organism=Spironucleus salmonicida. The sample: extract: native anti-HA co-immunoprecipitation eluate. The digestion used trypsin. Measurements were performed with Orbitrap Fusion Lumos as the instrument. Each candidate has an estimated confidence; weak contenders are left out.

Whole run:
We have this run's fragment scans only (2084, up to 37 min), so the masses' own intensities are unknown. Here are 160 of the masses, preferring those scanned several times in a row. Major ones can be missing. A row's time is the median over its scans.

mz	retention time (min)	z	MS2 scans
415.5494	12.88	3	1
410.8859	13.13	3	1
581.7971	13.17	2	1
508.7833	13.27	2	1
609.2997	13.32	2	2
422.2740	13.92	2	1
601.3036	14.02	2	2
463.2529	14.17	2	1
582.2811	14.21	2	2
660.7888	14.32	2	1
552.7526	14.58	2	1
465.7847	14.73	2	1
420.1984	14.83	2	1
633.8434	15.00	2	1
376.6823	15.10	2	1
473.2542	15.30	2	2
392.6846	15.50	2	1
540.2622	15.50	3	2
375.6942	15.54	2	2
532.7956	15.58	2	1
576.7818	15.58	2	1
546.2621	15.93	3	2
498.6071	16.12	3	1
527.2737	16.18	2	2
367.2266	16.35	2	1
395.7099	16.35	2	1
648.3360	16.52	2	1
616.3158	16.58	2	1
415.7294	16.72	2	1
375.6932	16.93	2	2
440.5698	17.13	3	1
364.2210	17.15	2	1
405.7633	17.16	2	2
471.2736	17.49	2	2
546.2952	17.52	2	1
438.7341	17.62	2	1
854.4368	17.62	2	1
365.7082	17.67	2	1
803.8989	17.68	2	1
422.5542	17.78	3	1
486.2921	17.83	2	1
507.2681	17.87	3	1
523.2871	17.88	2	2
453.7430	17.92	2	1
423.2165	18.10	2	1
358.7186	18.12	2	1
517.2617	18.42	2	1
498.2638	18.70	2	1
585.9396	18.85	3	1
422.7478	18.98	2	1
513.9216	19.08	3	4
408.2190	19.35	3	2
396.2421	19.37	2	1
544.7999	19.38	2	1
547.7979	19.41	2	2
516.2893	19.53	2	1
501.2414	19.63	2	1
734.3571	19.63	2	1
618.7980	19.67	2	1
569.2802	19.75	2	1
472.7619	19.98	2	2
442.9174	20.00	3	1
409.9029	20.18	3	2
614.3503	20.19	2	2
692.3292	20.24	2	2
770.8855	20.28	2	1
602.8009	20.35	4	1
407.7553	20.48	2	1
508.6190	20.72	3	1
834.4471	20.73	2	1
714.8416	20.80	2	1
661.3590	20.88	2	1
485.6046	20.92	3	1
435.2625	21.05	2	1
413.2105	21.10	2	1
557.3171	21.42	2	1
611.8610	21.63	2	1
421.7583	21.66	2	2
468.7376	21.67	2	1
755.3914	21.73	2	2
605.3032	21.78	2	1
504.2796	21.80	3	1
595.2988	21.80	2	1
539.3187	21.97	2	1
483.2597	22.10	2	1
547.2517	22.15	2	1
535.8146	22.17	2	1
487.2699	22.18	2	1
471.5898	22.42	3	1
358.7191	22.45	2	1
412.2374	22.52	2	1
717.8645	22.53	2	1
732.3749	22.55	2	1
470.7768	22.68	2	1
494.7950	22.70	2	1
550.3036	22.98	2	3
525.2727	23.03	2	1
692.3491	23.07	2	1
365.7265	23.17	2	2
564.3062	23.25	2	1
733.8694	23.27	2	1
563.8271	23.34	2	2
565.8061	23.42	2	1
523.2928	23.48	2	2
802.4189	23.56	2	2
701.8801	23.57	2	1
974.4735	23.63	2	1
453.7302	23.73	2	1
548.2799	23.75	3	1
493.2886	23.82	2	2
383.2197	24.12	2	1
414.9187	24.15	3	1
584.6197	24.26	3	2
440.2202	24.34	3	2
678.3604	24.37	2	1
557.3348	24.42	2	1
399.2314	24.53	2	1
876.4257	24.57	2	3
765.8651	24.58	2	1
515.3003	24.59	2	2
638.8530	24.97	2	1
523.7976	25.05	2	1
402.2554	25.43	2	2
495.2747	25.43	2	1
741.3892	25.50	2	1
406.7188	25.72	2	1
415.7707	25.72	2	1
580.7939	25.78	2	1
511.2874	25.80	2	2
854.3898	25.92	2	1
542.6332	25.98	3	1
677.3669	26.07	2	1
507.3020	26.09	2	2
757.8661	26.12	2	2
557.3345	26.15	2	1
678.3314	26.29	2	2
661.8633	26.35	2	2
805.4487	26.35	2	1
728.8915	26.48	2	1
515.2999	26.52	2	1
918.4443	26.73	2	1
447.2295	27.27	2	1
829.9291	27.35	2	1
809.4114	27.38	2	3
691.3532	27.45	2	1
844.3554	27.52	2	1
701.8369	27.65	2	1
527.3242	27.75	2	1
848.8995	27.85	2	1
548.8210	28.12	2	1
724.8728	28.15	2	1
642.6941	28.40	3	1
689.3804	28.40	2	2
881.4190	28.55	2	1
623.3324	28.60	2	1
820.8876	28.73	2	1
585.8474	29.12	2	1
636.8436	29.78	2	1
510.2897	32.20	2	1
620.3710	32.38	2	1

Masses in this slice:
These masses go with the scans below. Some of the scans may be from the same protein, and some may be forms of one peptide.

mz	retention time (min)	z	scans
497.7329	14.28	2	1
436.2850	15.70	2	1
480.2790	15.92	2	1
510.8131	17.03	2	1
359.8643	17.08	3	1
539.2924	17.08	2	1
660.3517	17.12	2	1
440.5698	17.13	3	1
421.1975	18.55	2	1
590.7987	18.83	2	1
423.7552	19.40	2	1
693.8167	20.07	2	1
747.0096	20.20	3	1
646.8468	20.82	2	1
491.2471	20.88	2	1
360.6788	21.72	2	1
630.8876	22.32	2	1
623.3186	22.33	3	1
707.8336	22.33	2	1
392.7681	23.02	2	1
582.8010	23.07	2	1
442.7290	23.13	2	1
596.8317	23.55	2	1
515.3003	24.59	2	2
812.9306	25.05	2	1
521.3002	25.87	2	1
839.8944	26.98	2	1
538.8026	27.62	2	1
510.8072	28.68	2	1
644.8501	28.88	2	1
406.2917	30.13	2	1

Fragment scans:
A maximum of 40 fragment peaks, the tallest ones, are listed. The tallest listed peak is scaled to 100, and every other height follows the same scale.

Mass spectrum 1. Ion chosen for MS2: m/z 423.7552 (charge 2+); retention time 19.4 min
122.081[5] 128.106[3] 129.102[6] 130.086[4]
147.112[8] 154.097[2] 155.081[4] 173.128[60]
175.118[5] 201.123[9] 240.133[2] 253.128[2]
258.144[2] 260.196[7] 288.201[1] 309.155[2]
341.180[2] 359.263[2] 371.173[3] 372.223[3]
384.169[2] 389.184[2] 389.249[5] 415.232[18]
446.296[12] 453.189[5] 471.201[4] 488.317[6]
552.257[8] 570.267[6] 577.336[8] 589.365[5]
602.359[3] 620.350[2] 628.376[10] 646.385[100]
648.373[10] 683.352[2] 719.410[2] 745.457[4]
Match: TVGTVTLR (firm)
Matched peaks: y1 (175.118), y2 (288.201), y3 (389.249), y4 (488.317), y5 (589.365), y6 (646.385), y7 (745.457), b2 (201.123), b3 (258.144), y3-NH3 (372.223), y6-H2O (628.376), b3-H2O (240.133), b4-H2O (341.180), a2 (173.128)
Apparently also in the isolation window: QAAMSVIK, 2+, precursor 424.24. Ions: y1 (147.112), y2 (260.196), y3 (359.263), y4 (446.296), y5 (577.336), y6 (648.373), y7 (719.410)

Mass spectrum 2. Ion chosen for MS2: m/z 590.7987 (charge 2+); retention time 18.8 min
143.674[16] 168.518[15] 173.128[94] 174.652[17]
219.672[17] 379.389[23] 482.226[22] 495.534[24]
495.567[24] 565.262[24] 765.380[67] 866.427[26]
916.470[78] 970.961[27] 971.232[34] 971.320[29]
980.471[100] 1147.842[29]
Match: SINTSIM[+15.9949]EAAK (good)
Matched peaks: y5 (565.262), y7 (765.380), y8 (866.427), y9 (980.471), y9-CH4SO (916.470), y9-NH3++ (482.226), a2 (173.128)

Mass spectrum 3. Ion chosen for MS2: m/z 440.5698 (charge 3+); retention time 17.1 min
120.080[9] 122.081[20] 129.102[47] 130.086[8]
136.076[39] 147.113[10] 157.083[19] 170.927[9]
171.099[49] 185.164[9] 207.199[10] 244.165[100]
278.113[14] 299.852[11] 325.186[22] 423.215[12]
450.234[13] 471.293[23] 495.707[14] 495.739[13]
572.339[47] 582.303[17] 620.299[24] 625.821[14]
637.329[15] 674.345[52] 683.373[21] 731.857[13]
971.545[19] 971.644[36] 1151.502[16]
Match: KVNYDQTNLPK (firm)
Matched peaks: y1 (147.113), y2 (244.165), y4 (471.293), y5 (572.339), b5 (620.299), y1-H2O (129.102), y1-NH3 (130.086), y6-NH3 (683.373), b3-NH3 (325.186), int(NY) (278.113), Y immonium (136.076)

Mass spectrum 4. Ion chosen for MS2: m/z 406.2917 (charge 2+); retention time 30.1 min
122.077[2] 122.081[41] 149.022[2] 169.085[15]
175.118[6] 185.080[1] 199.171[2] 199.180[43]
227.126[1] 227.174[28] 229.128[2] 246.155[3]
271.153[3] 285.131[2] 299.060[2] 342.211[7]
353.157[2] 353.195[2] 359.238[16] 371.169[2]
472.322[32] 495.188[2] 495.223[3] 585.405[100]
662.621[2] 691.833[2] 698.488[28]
Match: ILLIIAR (tentative) / IILLLAR (speculative)
Matched peaks, taking the likeliest candidate: y1 (175.118), y2 (246.155), y3 (359.238), y4 (472.322), y5 (585.405), y6 (698.488), b2 (227.174), y2-NH3 (229.128), y3-NH3 (342.211), a2 (199.180)

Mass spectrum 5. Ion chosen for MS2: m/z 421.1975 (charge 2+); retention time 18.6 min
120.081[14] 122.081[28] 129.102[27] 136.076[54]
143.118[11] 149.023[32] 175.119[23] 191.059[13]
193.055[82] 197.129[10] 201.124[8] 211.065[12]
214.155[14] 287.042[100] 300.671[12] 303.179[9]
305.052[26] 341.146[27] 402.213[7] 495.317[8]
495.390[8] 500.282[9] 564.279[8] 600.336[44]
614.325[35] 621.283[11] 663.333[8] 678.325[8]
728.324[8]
Match: no peptide assigned

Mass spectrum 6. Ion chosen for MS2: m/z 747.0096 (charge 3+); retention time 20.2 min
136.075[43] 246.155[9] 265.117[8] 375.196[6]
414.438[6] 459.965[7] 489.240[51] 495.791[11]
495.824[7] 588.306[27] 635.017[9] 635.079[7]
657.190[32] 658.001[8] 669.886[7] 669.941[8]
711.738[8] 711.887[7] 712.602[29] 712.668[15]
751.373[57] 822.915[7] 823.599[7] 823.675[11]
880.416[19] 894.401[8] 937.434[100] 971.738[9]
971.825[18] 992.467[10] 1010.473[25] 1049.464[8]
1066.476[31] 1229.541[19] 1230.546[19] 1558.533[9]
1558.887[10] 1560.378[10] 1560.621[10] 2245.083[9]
Match: GKYTSTDGTVYEGEYVNEAR (good)
Matched peaks: y2 (246.155), y3 (375.196), y4 (489.240), y5 (588.306), y6 (751.373), y7 (880.416), y8 (937.434), y9 (1066.476), y10 (1229.541), b10 (1010.473), b10-H2O (992.467), int(YT) (265.117), Y immonium (136.075), y10 isotope (1230.546)

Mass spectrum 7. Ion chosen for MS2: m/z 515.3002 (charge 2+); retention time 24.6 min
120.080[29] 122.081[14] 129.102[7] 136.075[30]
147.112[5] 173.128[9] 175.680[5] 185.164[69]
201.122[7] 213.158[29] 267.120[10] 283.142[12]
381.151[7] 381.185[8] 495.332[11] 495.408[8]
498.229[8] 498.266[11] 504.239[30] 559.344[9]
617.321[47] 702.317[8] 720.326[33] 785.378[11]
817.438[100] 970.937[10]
Match: VISILGNGEK (good)
Matched peaks: y1 (147.112), y5 (504.239), y6 (617.321), y8 (817.438), b2 (213.158), y1-H2O (129.102), a2 (185.164), int(IS-CO) (173.128), int(IS) (201.122)

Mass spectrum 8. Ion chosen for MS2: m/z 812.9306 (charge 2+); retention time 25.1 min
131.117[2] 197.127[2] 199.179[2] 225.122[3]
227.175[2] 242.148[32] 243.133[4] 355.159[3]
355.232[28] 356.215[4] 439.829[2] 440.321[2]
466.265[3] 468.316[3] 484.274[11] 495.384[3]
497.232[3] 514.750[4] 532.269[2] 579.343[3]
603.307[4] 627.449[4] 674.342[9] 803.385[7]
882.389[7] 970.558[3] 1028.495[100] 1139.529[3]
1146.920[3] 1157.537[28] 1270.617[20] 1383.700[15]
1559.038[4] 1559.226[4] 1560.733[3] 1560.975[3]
Match: IQLLEPQEAANAAEK (firm)
Matched peaks: y5 (532.269), y6 (603.307), y7 (674.342), y8 (803.385), y10 (1028.495), y10++ (514.750), y11 (1157.537), y12 (1270.617), y13 (1383.700), b2 (242.148), b3 (355.232), b4 (468.316), y11-H2O (1139.529), b2-NH3 (225.122), b5-H2O (579.343), a4 (440.321), int(LL-CO) (199.179), int(LL) (227.175), int(LE) (243.133), int(EPQ) (355.159), int(LLE) (356.215), int(QLLE) (484.274), int(PQEAA) (497.232)

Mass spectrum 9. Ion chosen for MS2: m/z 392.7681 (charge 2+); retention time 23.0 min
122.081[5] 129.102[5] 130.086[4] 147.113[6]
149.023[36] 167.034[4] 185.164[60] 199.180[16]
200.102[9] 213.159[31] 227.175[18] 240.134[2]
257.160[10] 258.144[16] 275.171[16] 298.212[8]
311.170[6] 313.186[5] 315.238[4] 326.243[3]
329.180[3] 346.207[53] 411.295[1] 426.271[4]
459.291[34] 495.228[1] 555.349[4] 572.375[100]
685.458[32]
Match: VLLIAQK (firm)
Matched peaks: y1 (147.113), y2 (275.171), y3 (346.207), y4 (459.291), y5 (572.375), y6 (685.458), b2 (213.159), b3 (326.243), y1-H2O (129.102), y1-NH3 (130.086), y2-H2O (257.160), y2-NH3 (258.144), y3-NH3 (329.180), y5-NH3 (555.349), a2 (185.164), int(LL-CO) (199.180), int(AQ) (200.102), int(LL) (227.175), int(LIA) (298.212), int(IAQ) (313.186), int(LLIA) (411.295), int(LIAQ) (426.271)

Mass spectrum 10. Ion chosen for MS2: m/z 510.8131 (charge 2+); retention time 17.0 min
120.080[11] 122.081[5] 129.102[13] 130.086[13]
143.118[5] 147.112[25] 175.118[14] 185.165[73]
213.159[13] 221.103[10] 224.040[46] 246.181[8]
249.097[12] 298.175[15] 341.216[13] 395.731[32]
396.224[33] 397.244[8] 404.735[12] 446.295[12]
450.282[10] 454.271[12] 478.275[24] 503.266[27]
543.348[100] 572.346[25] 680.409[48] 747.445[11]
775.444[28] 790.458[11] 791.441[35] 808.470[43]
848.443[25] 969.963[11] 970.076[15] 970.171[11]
Match: LVQHPSIVK (firm)
Matched peaks: y1 (147.112), y2 (246.181), y4 (446.295), y5 (543.348), y6 (680.409), y7 (808.470), y7++ (404.735), y8++ (454.271), b2 (213.159), b3 (341.216), b4 (478.275), b7 (775.444), y1-H2O (129.102), y1-NH3 (130.086), y7-H2O (790.458), y7-NH3 (791.441), y7-H2O++ (395.731), y7-NH3++ (396.224), a2 (185.165), a4 (450.282), a7 (747.445), int(PSI) (298.175), int(PSIV) (397.244)

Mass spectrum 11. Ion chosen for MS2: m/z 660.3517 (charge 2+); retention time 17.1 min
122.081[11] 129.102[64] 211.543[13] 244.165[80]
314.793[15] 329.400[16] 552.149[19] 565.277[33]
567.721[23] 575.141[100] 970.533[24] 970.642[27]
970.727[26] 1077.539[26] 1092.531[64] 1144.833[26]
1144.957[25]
Match: KVNYDQTNLPK (tentative)
Matched peaks: y2 (244.165), y9 (1092.531), y1-H2O (129.102)

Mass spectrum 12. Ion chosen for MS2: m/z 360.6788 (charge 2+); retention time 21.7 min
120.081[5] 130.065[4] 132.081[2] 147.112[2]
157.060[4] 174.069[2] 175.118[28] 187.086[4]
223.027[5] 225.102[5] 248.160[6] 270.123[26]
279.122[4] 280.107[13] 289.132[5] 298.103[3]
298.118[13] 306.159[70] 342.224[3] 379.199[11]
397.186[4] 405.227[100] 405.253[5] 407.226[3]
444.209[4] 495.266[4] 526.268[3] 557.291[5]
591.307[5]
Match: not identified

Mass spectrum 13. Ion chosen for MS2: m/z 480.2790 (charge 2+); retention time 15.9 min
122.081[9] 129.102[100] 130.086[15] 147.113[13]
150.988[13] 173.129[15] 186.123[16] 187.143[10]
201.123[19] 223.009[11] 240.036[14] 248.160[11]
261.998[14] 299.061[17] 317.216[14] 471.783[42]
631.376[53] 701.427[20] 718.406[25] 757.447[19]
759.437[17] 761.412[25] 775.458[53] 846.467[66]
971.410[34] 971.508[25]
Match: LSQSVQVAK (good)
Matched peaks: y1 (147.113), y3 (317.216), y6 (631.376), y7 (759.437), y8 (846.467), b2 (201.123), y1-H2O (129.102), y1-NH3 (130.086), a2 (173.129)

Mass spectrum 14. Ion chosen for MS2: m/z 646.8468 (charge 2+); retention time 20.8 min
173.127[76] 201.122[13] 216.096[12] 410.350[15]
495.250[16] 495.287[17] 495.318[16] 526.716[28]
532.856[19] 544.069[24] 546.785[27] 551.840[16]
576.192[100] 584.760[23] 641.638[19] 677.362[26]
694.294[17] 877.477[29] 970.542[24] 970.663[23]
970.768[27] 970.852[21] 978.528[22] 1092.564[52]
Relative to scan 2, this peptide measures about 112.10 Da heavier. Shifted by that mass: that scan's y5 to 677.362 (y6 here), y7 to 877.477 (y8 here), y8 to 978.528 (y9 here), y9 to 1092.564 (y10 here).
Match: SINTSIMEAAKK (good)
Matched peaks: y6 (677.362), y8 (877.477), y9 (978.528), y10 (1092.564), y10++ (546.785), b2 (201.122), a2 (173.127)

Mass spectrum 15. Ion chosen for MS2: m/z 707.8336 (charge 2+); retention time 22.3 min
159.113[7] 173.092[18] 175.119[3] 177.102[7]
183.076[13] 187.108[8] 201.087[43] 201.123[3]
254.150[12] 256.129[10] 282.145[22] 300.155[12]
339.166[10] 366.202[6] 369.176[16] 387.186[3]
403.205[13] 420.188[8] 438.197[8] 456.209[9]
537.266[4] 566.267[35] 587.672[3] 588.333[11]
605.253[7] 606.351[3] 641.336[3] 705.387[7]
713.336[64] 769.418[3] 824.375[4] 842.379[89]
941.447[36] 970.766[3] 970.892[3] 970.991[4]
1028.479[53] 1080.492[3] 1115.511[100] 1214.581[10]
Match: EAVSSVEFYNNR (firm)
Matched peaks: y1 (175.119), y3 (403.205), y4 (566.267), y5 (713.336), y6 (842.379), y7 (941.447), y8 (1028.479), y9 (1115.511), y10 (1214.581), b2 (201.087), b3 (300.155), b4 (387.186), y6-H2O (824.375), b2-H2O (183.076), b3-H2O (282.145), b4-H2O (369.176), b5-H2O (456.209), a2 (173.092), int(VS-CO) (159.113), int(VS) (187.108)

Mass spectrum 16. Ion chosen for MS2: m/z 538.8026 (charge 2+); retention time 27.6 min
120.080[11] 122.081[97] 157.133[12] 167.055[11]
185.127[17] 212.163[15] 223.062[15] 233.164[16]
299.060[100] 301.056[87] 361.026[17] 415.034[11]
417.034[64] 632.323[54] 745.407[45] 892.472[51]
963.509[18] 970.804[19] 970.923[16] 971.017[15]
Match: IAFLEDQIK (firm)
Matched peaks: y5 (632.323), y6 (745.407), y7 (892.472), y8 (963.509), b2 (185.127), a2 (157.133), F immonium (120.080)

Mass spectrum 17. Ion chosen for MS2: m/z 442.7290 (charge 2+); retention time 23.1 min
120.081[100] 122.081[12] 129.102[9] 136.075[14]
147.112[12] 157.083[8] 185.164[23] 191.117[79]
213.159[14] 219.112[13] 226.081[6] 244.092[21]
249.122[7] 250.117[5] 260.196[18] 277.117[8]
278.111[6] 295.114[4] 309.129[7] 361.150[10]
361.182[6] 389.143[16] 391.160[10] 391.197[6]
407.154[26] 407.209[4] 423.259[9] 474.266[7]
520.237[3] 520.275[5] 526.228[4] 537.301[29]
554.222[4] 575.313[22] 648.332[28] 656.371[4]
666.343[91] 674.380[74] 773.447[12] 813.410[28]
Match: AFENYLK (firm)
Matched peaks: y1 (147.112), y2 (260.196), y3 (423.259), y4 (537.301), y5 (666.343), y6 (813.410), y6++ (407.209), b2 (219.112), y1-H2O (129.102), y4-NH3 (520.275), y5-H2O (648.332), a2 (191.117), int(EN-H2O) (226.081), int(EN) (244.092), int(FE-CO) (249.122), int(NY-CO) (250.117), int(FE) (277.117), int(NY) (278.111), int(ENY-H2O) (389.143), int(FEN) (391.160), int(NYL) (391.197), int(ENY) (407.154), int(ENYL) (520.237), int(FENY) (554.222), F immonium (120.081), Y immonium (136.075)

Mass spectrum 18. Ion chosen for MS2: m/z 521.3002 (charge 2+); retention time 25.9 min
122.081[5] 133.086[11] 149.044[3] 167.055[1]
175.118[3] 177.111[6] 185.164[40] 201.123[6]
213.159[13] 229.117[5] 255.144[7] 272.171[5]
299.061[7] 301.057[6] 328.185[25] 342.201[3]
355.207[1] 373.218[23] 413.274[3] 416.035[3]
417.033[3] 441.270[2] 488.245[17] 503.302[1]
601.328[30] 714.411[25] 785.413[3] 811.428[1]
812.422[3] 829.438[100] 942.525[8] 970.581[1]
Match: VIDIIDTPR (firm)
Matched peaks: y1 (175.118), y2 (272.171), y3 (373.218), y4 (488.245), y5 (601.328), y6 (714.411), y7 (829.438), y8 (942.525), b2 (213.159), b3 (328.185), b4 (441.270), y2-NH3 (255.144), y3-H2O (355.207), y7-H2O (811.428), a2 (185.164), a4 (413.274), int(ID-CO) (201.123), int(ID) (229.117), int(IDI) (342.201)

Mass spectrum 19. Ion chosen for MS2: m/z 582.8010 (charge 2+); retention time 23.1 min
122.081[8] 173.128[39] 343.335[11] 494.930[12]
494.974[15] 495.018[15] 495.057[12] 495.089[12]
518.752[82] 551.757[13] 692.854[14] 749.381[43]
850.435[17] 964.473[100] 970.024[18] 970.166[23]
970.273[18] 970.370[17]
Compared with scan 2, this peptide measures about 16.00 Da lighter. Shifted by that mass: scan 2's y7 to 749.381, y8 to 850.435, y9 to 964.473.
Match: SINTSIMEAAK (good)
Matched peaks: y7 (749.381), y8 (850.435), y9 (964.473), a2 (173.128)

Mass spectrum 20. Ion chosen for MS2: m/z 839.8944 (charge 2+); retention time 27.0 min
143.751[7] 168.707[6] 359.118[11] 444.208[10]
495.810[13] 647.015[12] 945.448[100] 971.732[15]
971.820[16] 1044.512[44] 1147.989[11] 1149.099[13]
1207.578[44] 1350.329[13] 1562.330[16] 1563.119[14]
Match: ADGDIYVGNWVQGER (good)
Matched peaks: y8 (945.448), y9 (1044.512), y10 (1207.578), b4 (359.118)

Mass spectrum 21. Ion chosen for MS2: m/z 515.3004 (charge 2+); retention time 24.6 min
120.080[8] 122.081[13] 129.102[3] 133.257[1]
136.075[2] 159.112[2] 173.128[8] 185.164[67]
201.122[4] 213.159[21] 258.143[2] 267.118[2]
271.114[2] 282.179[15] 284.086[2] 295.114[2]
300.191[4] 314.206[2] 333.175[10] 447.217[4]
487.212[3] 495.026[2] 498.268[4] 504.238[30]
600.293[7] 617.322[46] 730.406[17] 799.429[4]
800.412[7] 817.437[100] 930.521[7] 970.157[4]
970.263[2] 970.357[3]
The same precursor as scan 7 and at about the same time. Shared peaks include scan 7's b2, y5, y6 and y8.
Match: VISILGNGEK (firm)
Matched peaks: y3 (333.175), y4 (447.217), y5 (504.238), y6 (617.322), y7 (730.406), y8 (817.437), y9 (930.521), b2 (213.159), b3 (300.191), y1-H2O (129.102), y2-H2O (258.143), y5-NH3 (487.212), y6-NH3 (600.293), y8-H2O (799.429), y8-NH3 (800.412), b3-H2O (282.179), a2 (185.164), int(IS-CO) (173.128), int(IS) (201.122), int(ISI) (314.206)

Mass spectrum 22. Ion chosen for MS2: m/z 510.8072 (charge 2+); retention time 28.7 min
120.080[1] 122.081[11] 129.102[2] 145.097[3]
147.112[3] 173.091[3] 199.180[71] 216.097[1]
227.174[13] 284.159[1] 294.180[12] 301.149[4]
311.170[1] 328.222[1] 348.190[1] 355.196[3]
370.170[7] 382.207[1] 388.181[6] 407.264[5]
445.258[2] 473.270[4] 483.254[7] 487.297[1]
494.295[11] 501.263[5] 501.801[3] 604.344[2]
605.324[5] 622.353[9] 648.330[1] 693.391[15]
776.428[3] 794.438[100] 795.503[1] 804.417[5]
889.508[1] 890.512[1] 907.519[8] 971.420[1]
Match: LITAQSLFK (firm)
Matched peaks: y1 (147.112), y2 (294.180), y3 (407.264), y4 (494.295), y5 (622.353), y6 (693.391), y7 (794.438), y8 (907.519), b2 (227.174), b3 (328.222), y1-H2O (129.102), y5-H2O (604.344), y5-NH3 (605.324), y7-H2O (776.428), y8-H2O (889.508), y8-H2O++ (445.258), a2 (199.180), precursor-H2O++ (501.801), int(TA-CO) (145.097), int(TA) (173.091), int(QS) (216.097), int(TAQ) (301.149), int(SLF) (348.190), int(TAQS) (388.181), F immonium (120.080), y8-H2O isotope (890.512)

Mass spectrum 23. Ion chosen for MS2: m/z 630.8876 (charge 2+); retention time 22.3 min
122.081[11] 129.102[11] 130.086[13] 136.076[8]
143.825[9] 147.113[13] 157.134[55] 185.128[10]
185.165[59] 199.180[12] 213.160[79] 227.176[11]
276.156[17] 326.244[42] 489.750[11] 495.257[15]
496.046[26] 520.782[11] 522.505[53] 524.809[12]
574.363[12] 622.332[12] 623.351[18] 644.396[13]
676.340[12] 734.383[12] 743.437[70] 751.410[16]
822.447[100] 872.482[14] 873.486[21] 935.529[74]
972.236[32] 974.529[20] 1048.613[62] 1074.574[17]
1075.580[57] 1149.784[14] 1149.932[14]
Relative to scan 9, this peptide measures about 476.24 Da heavier. Shared peaks include scan 9's b2, b3 and y1. Moved by the same mass: scan 9's y2 to 751.410 (y6 here), y3 to 822.447 (y7 here), y4 to 935.529 (y8 here), y5 to 1048.613 (y9 here).
Match: VLLIAQKYNAK (firm)
Matched peaks: y1 (147.113), y4 (495.257), y5 (623.351), y6 (751.410), y7 (822.447), y8 (935.529), y9 (1048.613), y9++ (524.809), b2 (213.160), b3 (326.244), y1-H2O (129.102), y1-NH3 (130.086), y6-NH3 (734.383), a2 (185.165), int(IA-CO) (157.134), int(IA) (185.128), int(LL-CO) (199.180), int(LL) (227.176), Y immonium (136.076)

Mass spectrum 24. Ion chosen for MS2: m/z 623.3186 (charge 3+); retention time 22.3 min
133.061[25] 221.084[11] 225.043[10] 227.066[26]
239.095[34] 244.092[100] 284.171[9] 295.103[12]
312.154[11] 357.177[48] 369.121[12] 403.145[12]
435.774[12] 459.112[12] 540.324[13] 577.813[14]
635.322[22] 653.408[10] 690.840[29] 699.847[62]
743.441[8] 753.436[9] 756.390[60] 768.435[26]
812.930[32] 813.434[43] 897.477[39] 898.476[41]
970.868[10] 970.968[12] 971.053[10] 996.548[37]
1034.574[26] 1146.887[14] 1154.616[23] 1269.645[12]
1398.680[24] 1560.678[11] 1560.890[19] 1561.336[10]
Match: DQLIEDSAVEDIKQHK (firm)
Matched peaks: y2 (284.171), y4 (540.324), y5 (653.408), y6 (768.435), y7 (897.477), y8 (996.548), y10 (1154.616), y10++ (577.813), y11 (1269.645), y11++ (635.322), y12 (1398.680), y12++ (699.847), y13++ (756.390), y14++ (812.930), b2 (244.092), b3 (357.177), y12-H2O++ (690.840), b2-NH3 (227.066), int(EDSA) (403.145), y14++ isotope (813.434), y7 isotope (898.476)

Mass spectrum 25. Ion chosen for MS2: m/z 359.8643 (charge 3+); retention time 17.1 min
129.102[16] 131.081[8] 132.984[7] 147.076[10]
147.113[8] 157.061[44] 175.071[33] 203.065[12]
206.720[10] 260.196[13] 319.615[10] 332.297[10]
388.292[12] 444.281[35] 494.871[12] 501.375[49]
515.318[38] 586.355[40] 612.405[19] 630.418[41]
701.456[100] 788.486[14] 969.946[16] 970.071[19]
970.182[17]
Match: SDSSAELKLK (firm)
Matched peaks: y1 (147.113), y2 (260.196), y3 (388.292), y4 (501.375), y5 (630.418), y6 (701.456), y7 (788.486), b2 (203.065), y1-H2O (129.102), y5-H2O (612.405), a2 (175.071)

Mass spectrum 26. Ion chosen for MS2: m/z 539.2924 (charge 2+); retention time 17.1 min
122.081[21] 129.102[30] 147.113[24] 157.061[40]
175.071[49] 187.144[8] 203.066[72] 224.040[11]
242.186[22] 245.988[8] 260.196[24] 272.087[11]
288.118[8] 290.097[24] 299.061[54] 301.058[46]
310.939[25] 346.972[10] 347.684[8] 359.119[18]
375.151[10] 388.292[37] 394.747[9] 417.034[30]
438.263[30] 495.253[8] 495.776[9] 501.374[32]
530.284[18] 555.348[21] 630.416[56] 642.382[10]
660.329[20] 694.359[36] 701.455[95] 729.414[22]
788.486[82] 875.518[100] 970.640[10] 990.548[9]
The same neutral mass as scan 25, at another charge and at about the same time. Shared peaks include scan 25's b2, y1, y2, y3, y4, y5, y6 and y7.
Match: SDSSAELKLK (firm)
Matched peaks: y1 (147.113), y2 (260.196), y3 (388.292), y4 (501.374), y5 (630.416), y6 (701.455), y7 (788.486), y7++ (394.747), y8 (875.518), y8++ (438.263), y9 (990.548), y9++ (495.776), b2 (203.066), b3 (290.097), y1-H2O (129.102), y2-H2O (242.186), b3-H2O (272.087), b4-H2O (359.119), a2 (175.071), precursor-H2O++ (530.284), int(SAE) (288.118), int(SSAE) (375.151)

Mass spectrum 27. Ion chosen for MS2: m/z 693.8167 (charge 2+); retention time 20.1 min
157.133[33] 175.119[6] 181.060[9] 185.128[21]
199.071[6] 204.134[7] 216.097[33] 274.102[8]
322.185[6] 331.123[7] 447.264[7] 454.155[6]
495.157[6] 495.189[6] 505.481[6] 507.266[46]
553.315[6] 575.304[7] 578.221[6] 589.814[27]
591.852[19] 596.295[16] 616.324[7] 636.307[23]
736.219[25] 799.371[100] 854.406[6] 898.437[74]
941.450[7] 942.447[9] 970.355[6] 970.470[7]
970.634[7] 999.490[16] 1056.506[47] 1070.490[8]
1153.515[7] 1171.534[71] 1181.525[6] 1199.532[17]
Match: SQDGTVYEGQFR (firm)
Matched peaks: y1 (175.119), y2 (322.185), y4 (507.266), y5 (636.307), y6 (799.371), y7 (898.437), y8 (999.490), y9 (1056.506), y10 (1171.534), b2 (216.097), b3 (331.123), y10-H2O (1153.515), b2-NH3 (199.071), int(DGT) (274.102)

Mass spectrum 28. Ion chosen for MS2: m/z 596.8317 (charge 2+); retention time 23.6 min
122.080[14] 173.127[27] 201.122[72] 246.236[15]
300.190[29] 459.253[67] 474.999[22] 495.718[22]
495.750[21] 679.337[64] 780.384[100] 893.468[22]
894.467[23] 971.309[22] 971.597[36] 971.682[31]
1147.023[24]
Match: SIVITGYPSAGK (good)
Matched peaks: y5 (459.253), y7 (679.337), y8 (780.384), y9 (893.468), b2 (201.122), b3 (300.190), a2 (173.127), y9 isotope (894.467)

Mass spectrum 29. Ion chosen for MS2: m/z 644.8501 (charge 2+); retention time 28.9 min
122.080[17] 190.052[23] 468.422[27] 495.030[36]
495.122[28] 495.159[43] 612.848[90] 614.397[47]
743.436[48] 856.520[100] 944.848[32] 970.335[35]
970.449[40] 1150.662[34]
Match: [+42.0106]-M[+15.9949]DKLENLLVR (good)
Matched peaks: y5 (614.397), y6 (743.436), y7 (856.520), b1 (190.052), precursor-CH4SO++ (612.848)

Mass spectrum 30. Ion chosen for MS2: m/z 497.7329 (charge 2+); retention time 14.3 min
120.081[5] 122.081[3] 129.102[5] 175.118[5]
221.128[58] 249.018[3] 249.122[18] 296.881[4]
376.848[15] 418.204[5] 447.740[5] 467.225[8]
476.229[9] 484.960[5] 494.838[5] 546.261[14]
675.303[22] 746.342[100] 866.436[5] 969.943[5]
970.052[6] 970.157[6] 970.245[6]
Match: TFAEQNER (firm)
Matched peaks: y1 (175.118), y3 (418.204), y4 (546.261), y5 (675.303), y6 (746.342), b2 (249.122), a2 (221.128), F immonium (120.081)

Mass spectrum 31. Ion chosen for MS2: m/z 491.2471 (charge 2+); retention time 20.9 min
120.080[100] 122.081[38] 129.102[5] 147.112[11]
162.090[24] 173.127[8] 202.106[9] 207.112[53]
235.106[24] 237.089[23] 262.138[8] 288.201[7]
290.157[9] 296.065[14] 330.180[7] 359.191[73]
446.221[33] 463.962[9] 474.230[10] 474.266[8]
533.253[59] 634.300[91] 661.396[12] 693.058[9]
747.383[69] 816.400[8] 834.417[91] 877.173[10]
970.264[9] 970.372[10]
Match: FSLTSSPDK (firm)
Matched peaks: y1 (147.112), y2 (262.138), y3 (359.191), y4 (446.221), y5 (533.253), y6 (634.300), y7 (747.383), y8 (834.417), b2 (235.106), y1-H2O (129.102), y8-H2O (816.400), b3-H2O (330.180), a2 (207.112), F immonium (120.080)

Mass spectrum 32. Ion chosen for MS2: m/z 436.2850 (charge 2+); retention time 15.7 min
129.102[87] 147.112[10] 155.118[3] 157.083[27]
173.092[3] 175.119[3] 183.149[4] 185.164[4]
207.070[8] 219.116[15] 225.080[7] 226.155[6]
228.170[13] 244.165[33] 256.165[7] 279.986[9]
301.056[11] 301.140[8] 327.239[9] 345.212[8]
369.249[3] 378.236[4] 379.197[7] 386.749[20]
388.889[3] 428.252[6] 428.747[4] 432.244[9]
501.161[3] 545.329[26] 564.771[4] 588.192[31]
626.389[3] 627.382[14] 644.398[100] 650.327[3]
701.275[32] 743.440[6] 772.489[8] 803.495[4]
Match: VKVISTPK (firm)
Matched peaks: y1 (147.112), y2 (244.165), y3 (345.212), y4 (432.244), y5 (545.329), y6 (644.398), y7 (772.489), y7++ (386.749), b2 (228.170), b3 (327.239), y1-H2O (129.102), y2-H2O (226.155), y6-H2O (626.389), y7-NH3++ (378.236)

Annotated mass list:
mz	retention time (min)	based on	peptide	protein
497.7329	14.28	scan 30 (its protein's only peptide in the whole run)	TFAEQNER	SOF1 protein (V6LPT9) (rests on one peptide)
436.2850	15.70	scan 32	VKVISTPK	Ribosomal protein S3a (V6M581)
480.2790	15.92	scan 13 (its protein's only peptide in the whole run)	LSQSVQVAK	Uncharacterized protein (V6LIW7) (rests on one peptide)
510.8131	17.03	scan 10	LVQHPSIVK	Kinase, CAMK CAMKL (V6LRM1)
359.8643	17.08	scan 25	SDSSAELKLK	PCI domain-containing protein (V6LPB3)
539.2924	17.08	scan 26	SDSSAELKLK	PCI domain-containing protein (V6LPB3)
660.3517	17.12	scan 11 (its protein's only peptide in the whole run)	KVNYDQTNLPK (uncertain)	Small ribosomal subunit protein uS11 (V6LTE5), if the peptide is right (rests on one peptide)
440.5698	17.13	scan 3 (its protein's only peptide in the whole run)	KVNYDQTNLPK	Small ribosomal subunit protein uS11 (V6LTE5) (rests on one peptide)
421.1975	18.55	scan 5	unknown	-
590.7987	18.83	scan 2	SINTSIM[+15.9949]EAAK	Ribosomal protein S3a (V6M581)
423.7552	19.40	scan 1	TVGTVTLR	Phosphatidylinositol-4-phosphate 5-kinase (V6LH13)
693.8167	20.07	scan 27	SQDGTVYEGQFR	Phosphatidylinositol-4-phosphate 5-kinase (V6LH13)
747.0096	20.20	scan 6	GKYTSTDGTVYEGEYVNEAR	Phosphatidylinositol-4-phosphate 5-kinase (V6LH13)
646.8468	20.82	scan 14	SINTSIMEAAKK	Ribosomal protein S3a (V6M581)
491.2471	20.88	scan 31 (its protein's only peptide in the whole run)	FSLTSSPDK	Pumillio-family RNA binding motif-containing protein (V6LM72) (rests on one peptide)
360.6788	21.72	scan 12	unknown	-
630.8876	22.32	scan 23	VLLIAQKYNAK	PCI domain-containing protein (V6LPB3)
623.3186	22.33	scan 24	DQLIEDSAVEDIKQHK	PCI domain-containing protein (V6LPB3)
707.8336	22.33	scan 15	EAVSSVEFYNNR	Adenylyl cyclase-associated protein (V6LGF7)
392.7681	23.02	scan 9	VLLIAQK	PCI domain-containing protein (V6LPB3)
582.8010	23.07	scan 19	SINTSIMEAAK	Ribosomal protein S3a (V6M581)
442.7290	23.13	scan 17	AFENYLK	PCI domain-containing protein (V6LPB3)
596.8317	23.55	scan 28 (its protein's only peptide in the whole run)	SIVITGYPSAGK	Nucleolar GTP-binding protein 1 (V6M061) (rests on one peptide)
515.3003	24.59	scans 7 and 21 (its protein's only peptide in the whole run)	VISILGNGEK	Dynein assembly factor 3 C-terminal domain-containing protein (V6LE85) (rests on one peptide)
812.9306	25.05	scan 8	IQLLEPQEAANAAEK	PCI domain-containing protein (V6LPB3)
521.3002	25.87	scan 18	VIDIIDTPR	Kinase, CAMK CAMKL (V6LRM1)
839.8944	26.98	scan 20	ADGDIYVGNWVQGER	Phosphatidylinositol-4-phosphate 5-kinase (V6LH13)
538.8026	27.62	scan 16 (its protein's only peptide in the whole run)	IAFLEDQIK	Uncharacterized protein (A0A9P8LYI7) (rests on one peptide)
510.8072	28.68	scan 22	LITAQSLFK	PCI domain-containing protein (V6LPB3)
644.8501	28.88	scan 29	[+42.0106]-M[+15.9949]DKLENLLVR	Adenylyl cyclase-associated protein (V6LGF7)
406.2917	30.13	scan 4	ILLIIAR (I or L uncertain)	PCI domain-containing protein (V6LPB3)

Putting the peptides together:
- Scans 1, 6, 20 and 27: 4 peptides of Phosphatidylinositol-4-phosphate 5-kinase (SS50377_16438, V6LH13). These scans cover residues 90-104, 181-200, 276-287 and 324-331 of its 356 residues.
- Scans 2, 14, 19 and 32: 3 peptides of Ribosomal protein S3a (SS50377_11119, V6M581). These scans cover residues 191-202 and 214-221 of its 245 residues.
- Scans 4, 8, 9, 17, 22, 23, 24, 25 and 26: 8 peptides of PCI domain-containing protein (SS50377_13534, V6LPB3). These scans cover residues 7-22, 67-75, 127-141, 175-202 and 210-216 of its 416 residues.
- Scans 10 and 18: 2 peptides of Kinase, CAMK CAMKL (SS50377_16796, V6LRM1). These scans cover residues 75-92 of its 359 residues.
- Scans 15 and 29: 2 peptides of Adenylyl cyclase-associated protein (SS50377_16683, V6LGF7). These scans cover residues 1-10 and 141-152 of its 391 residues.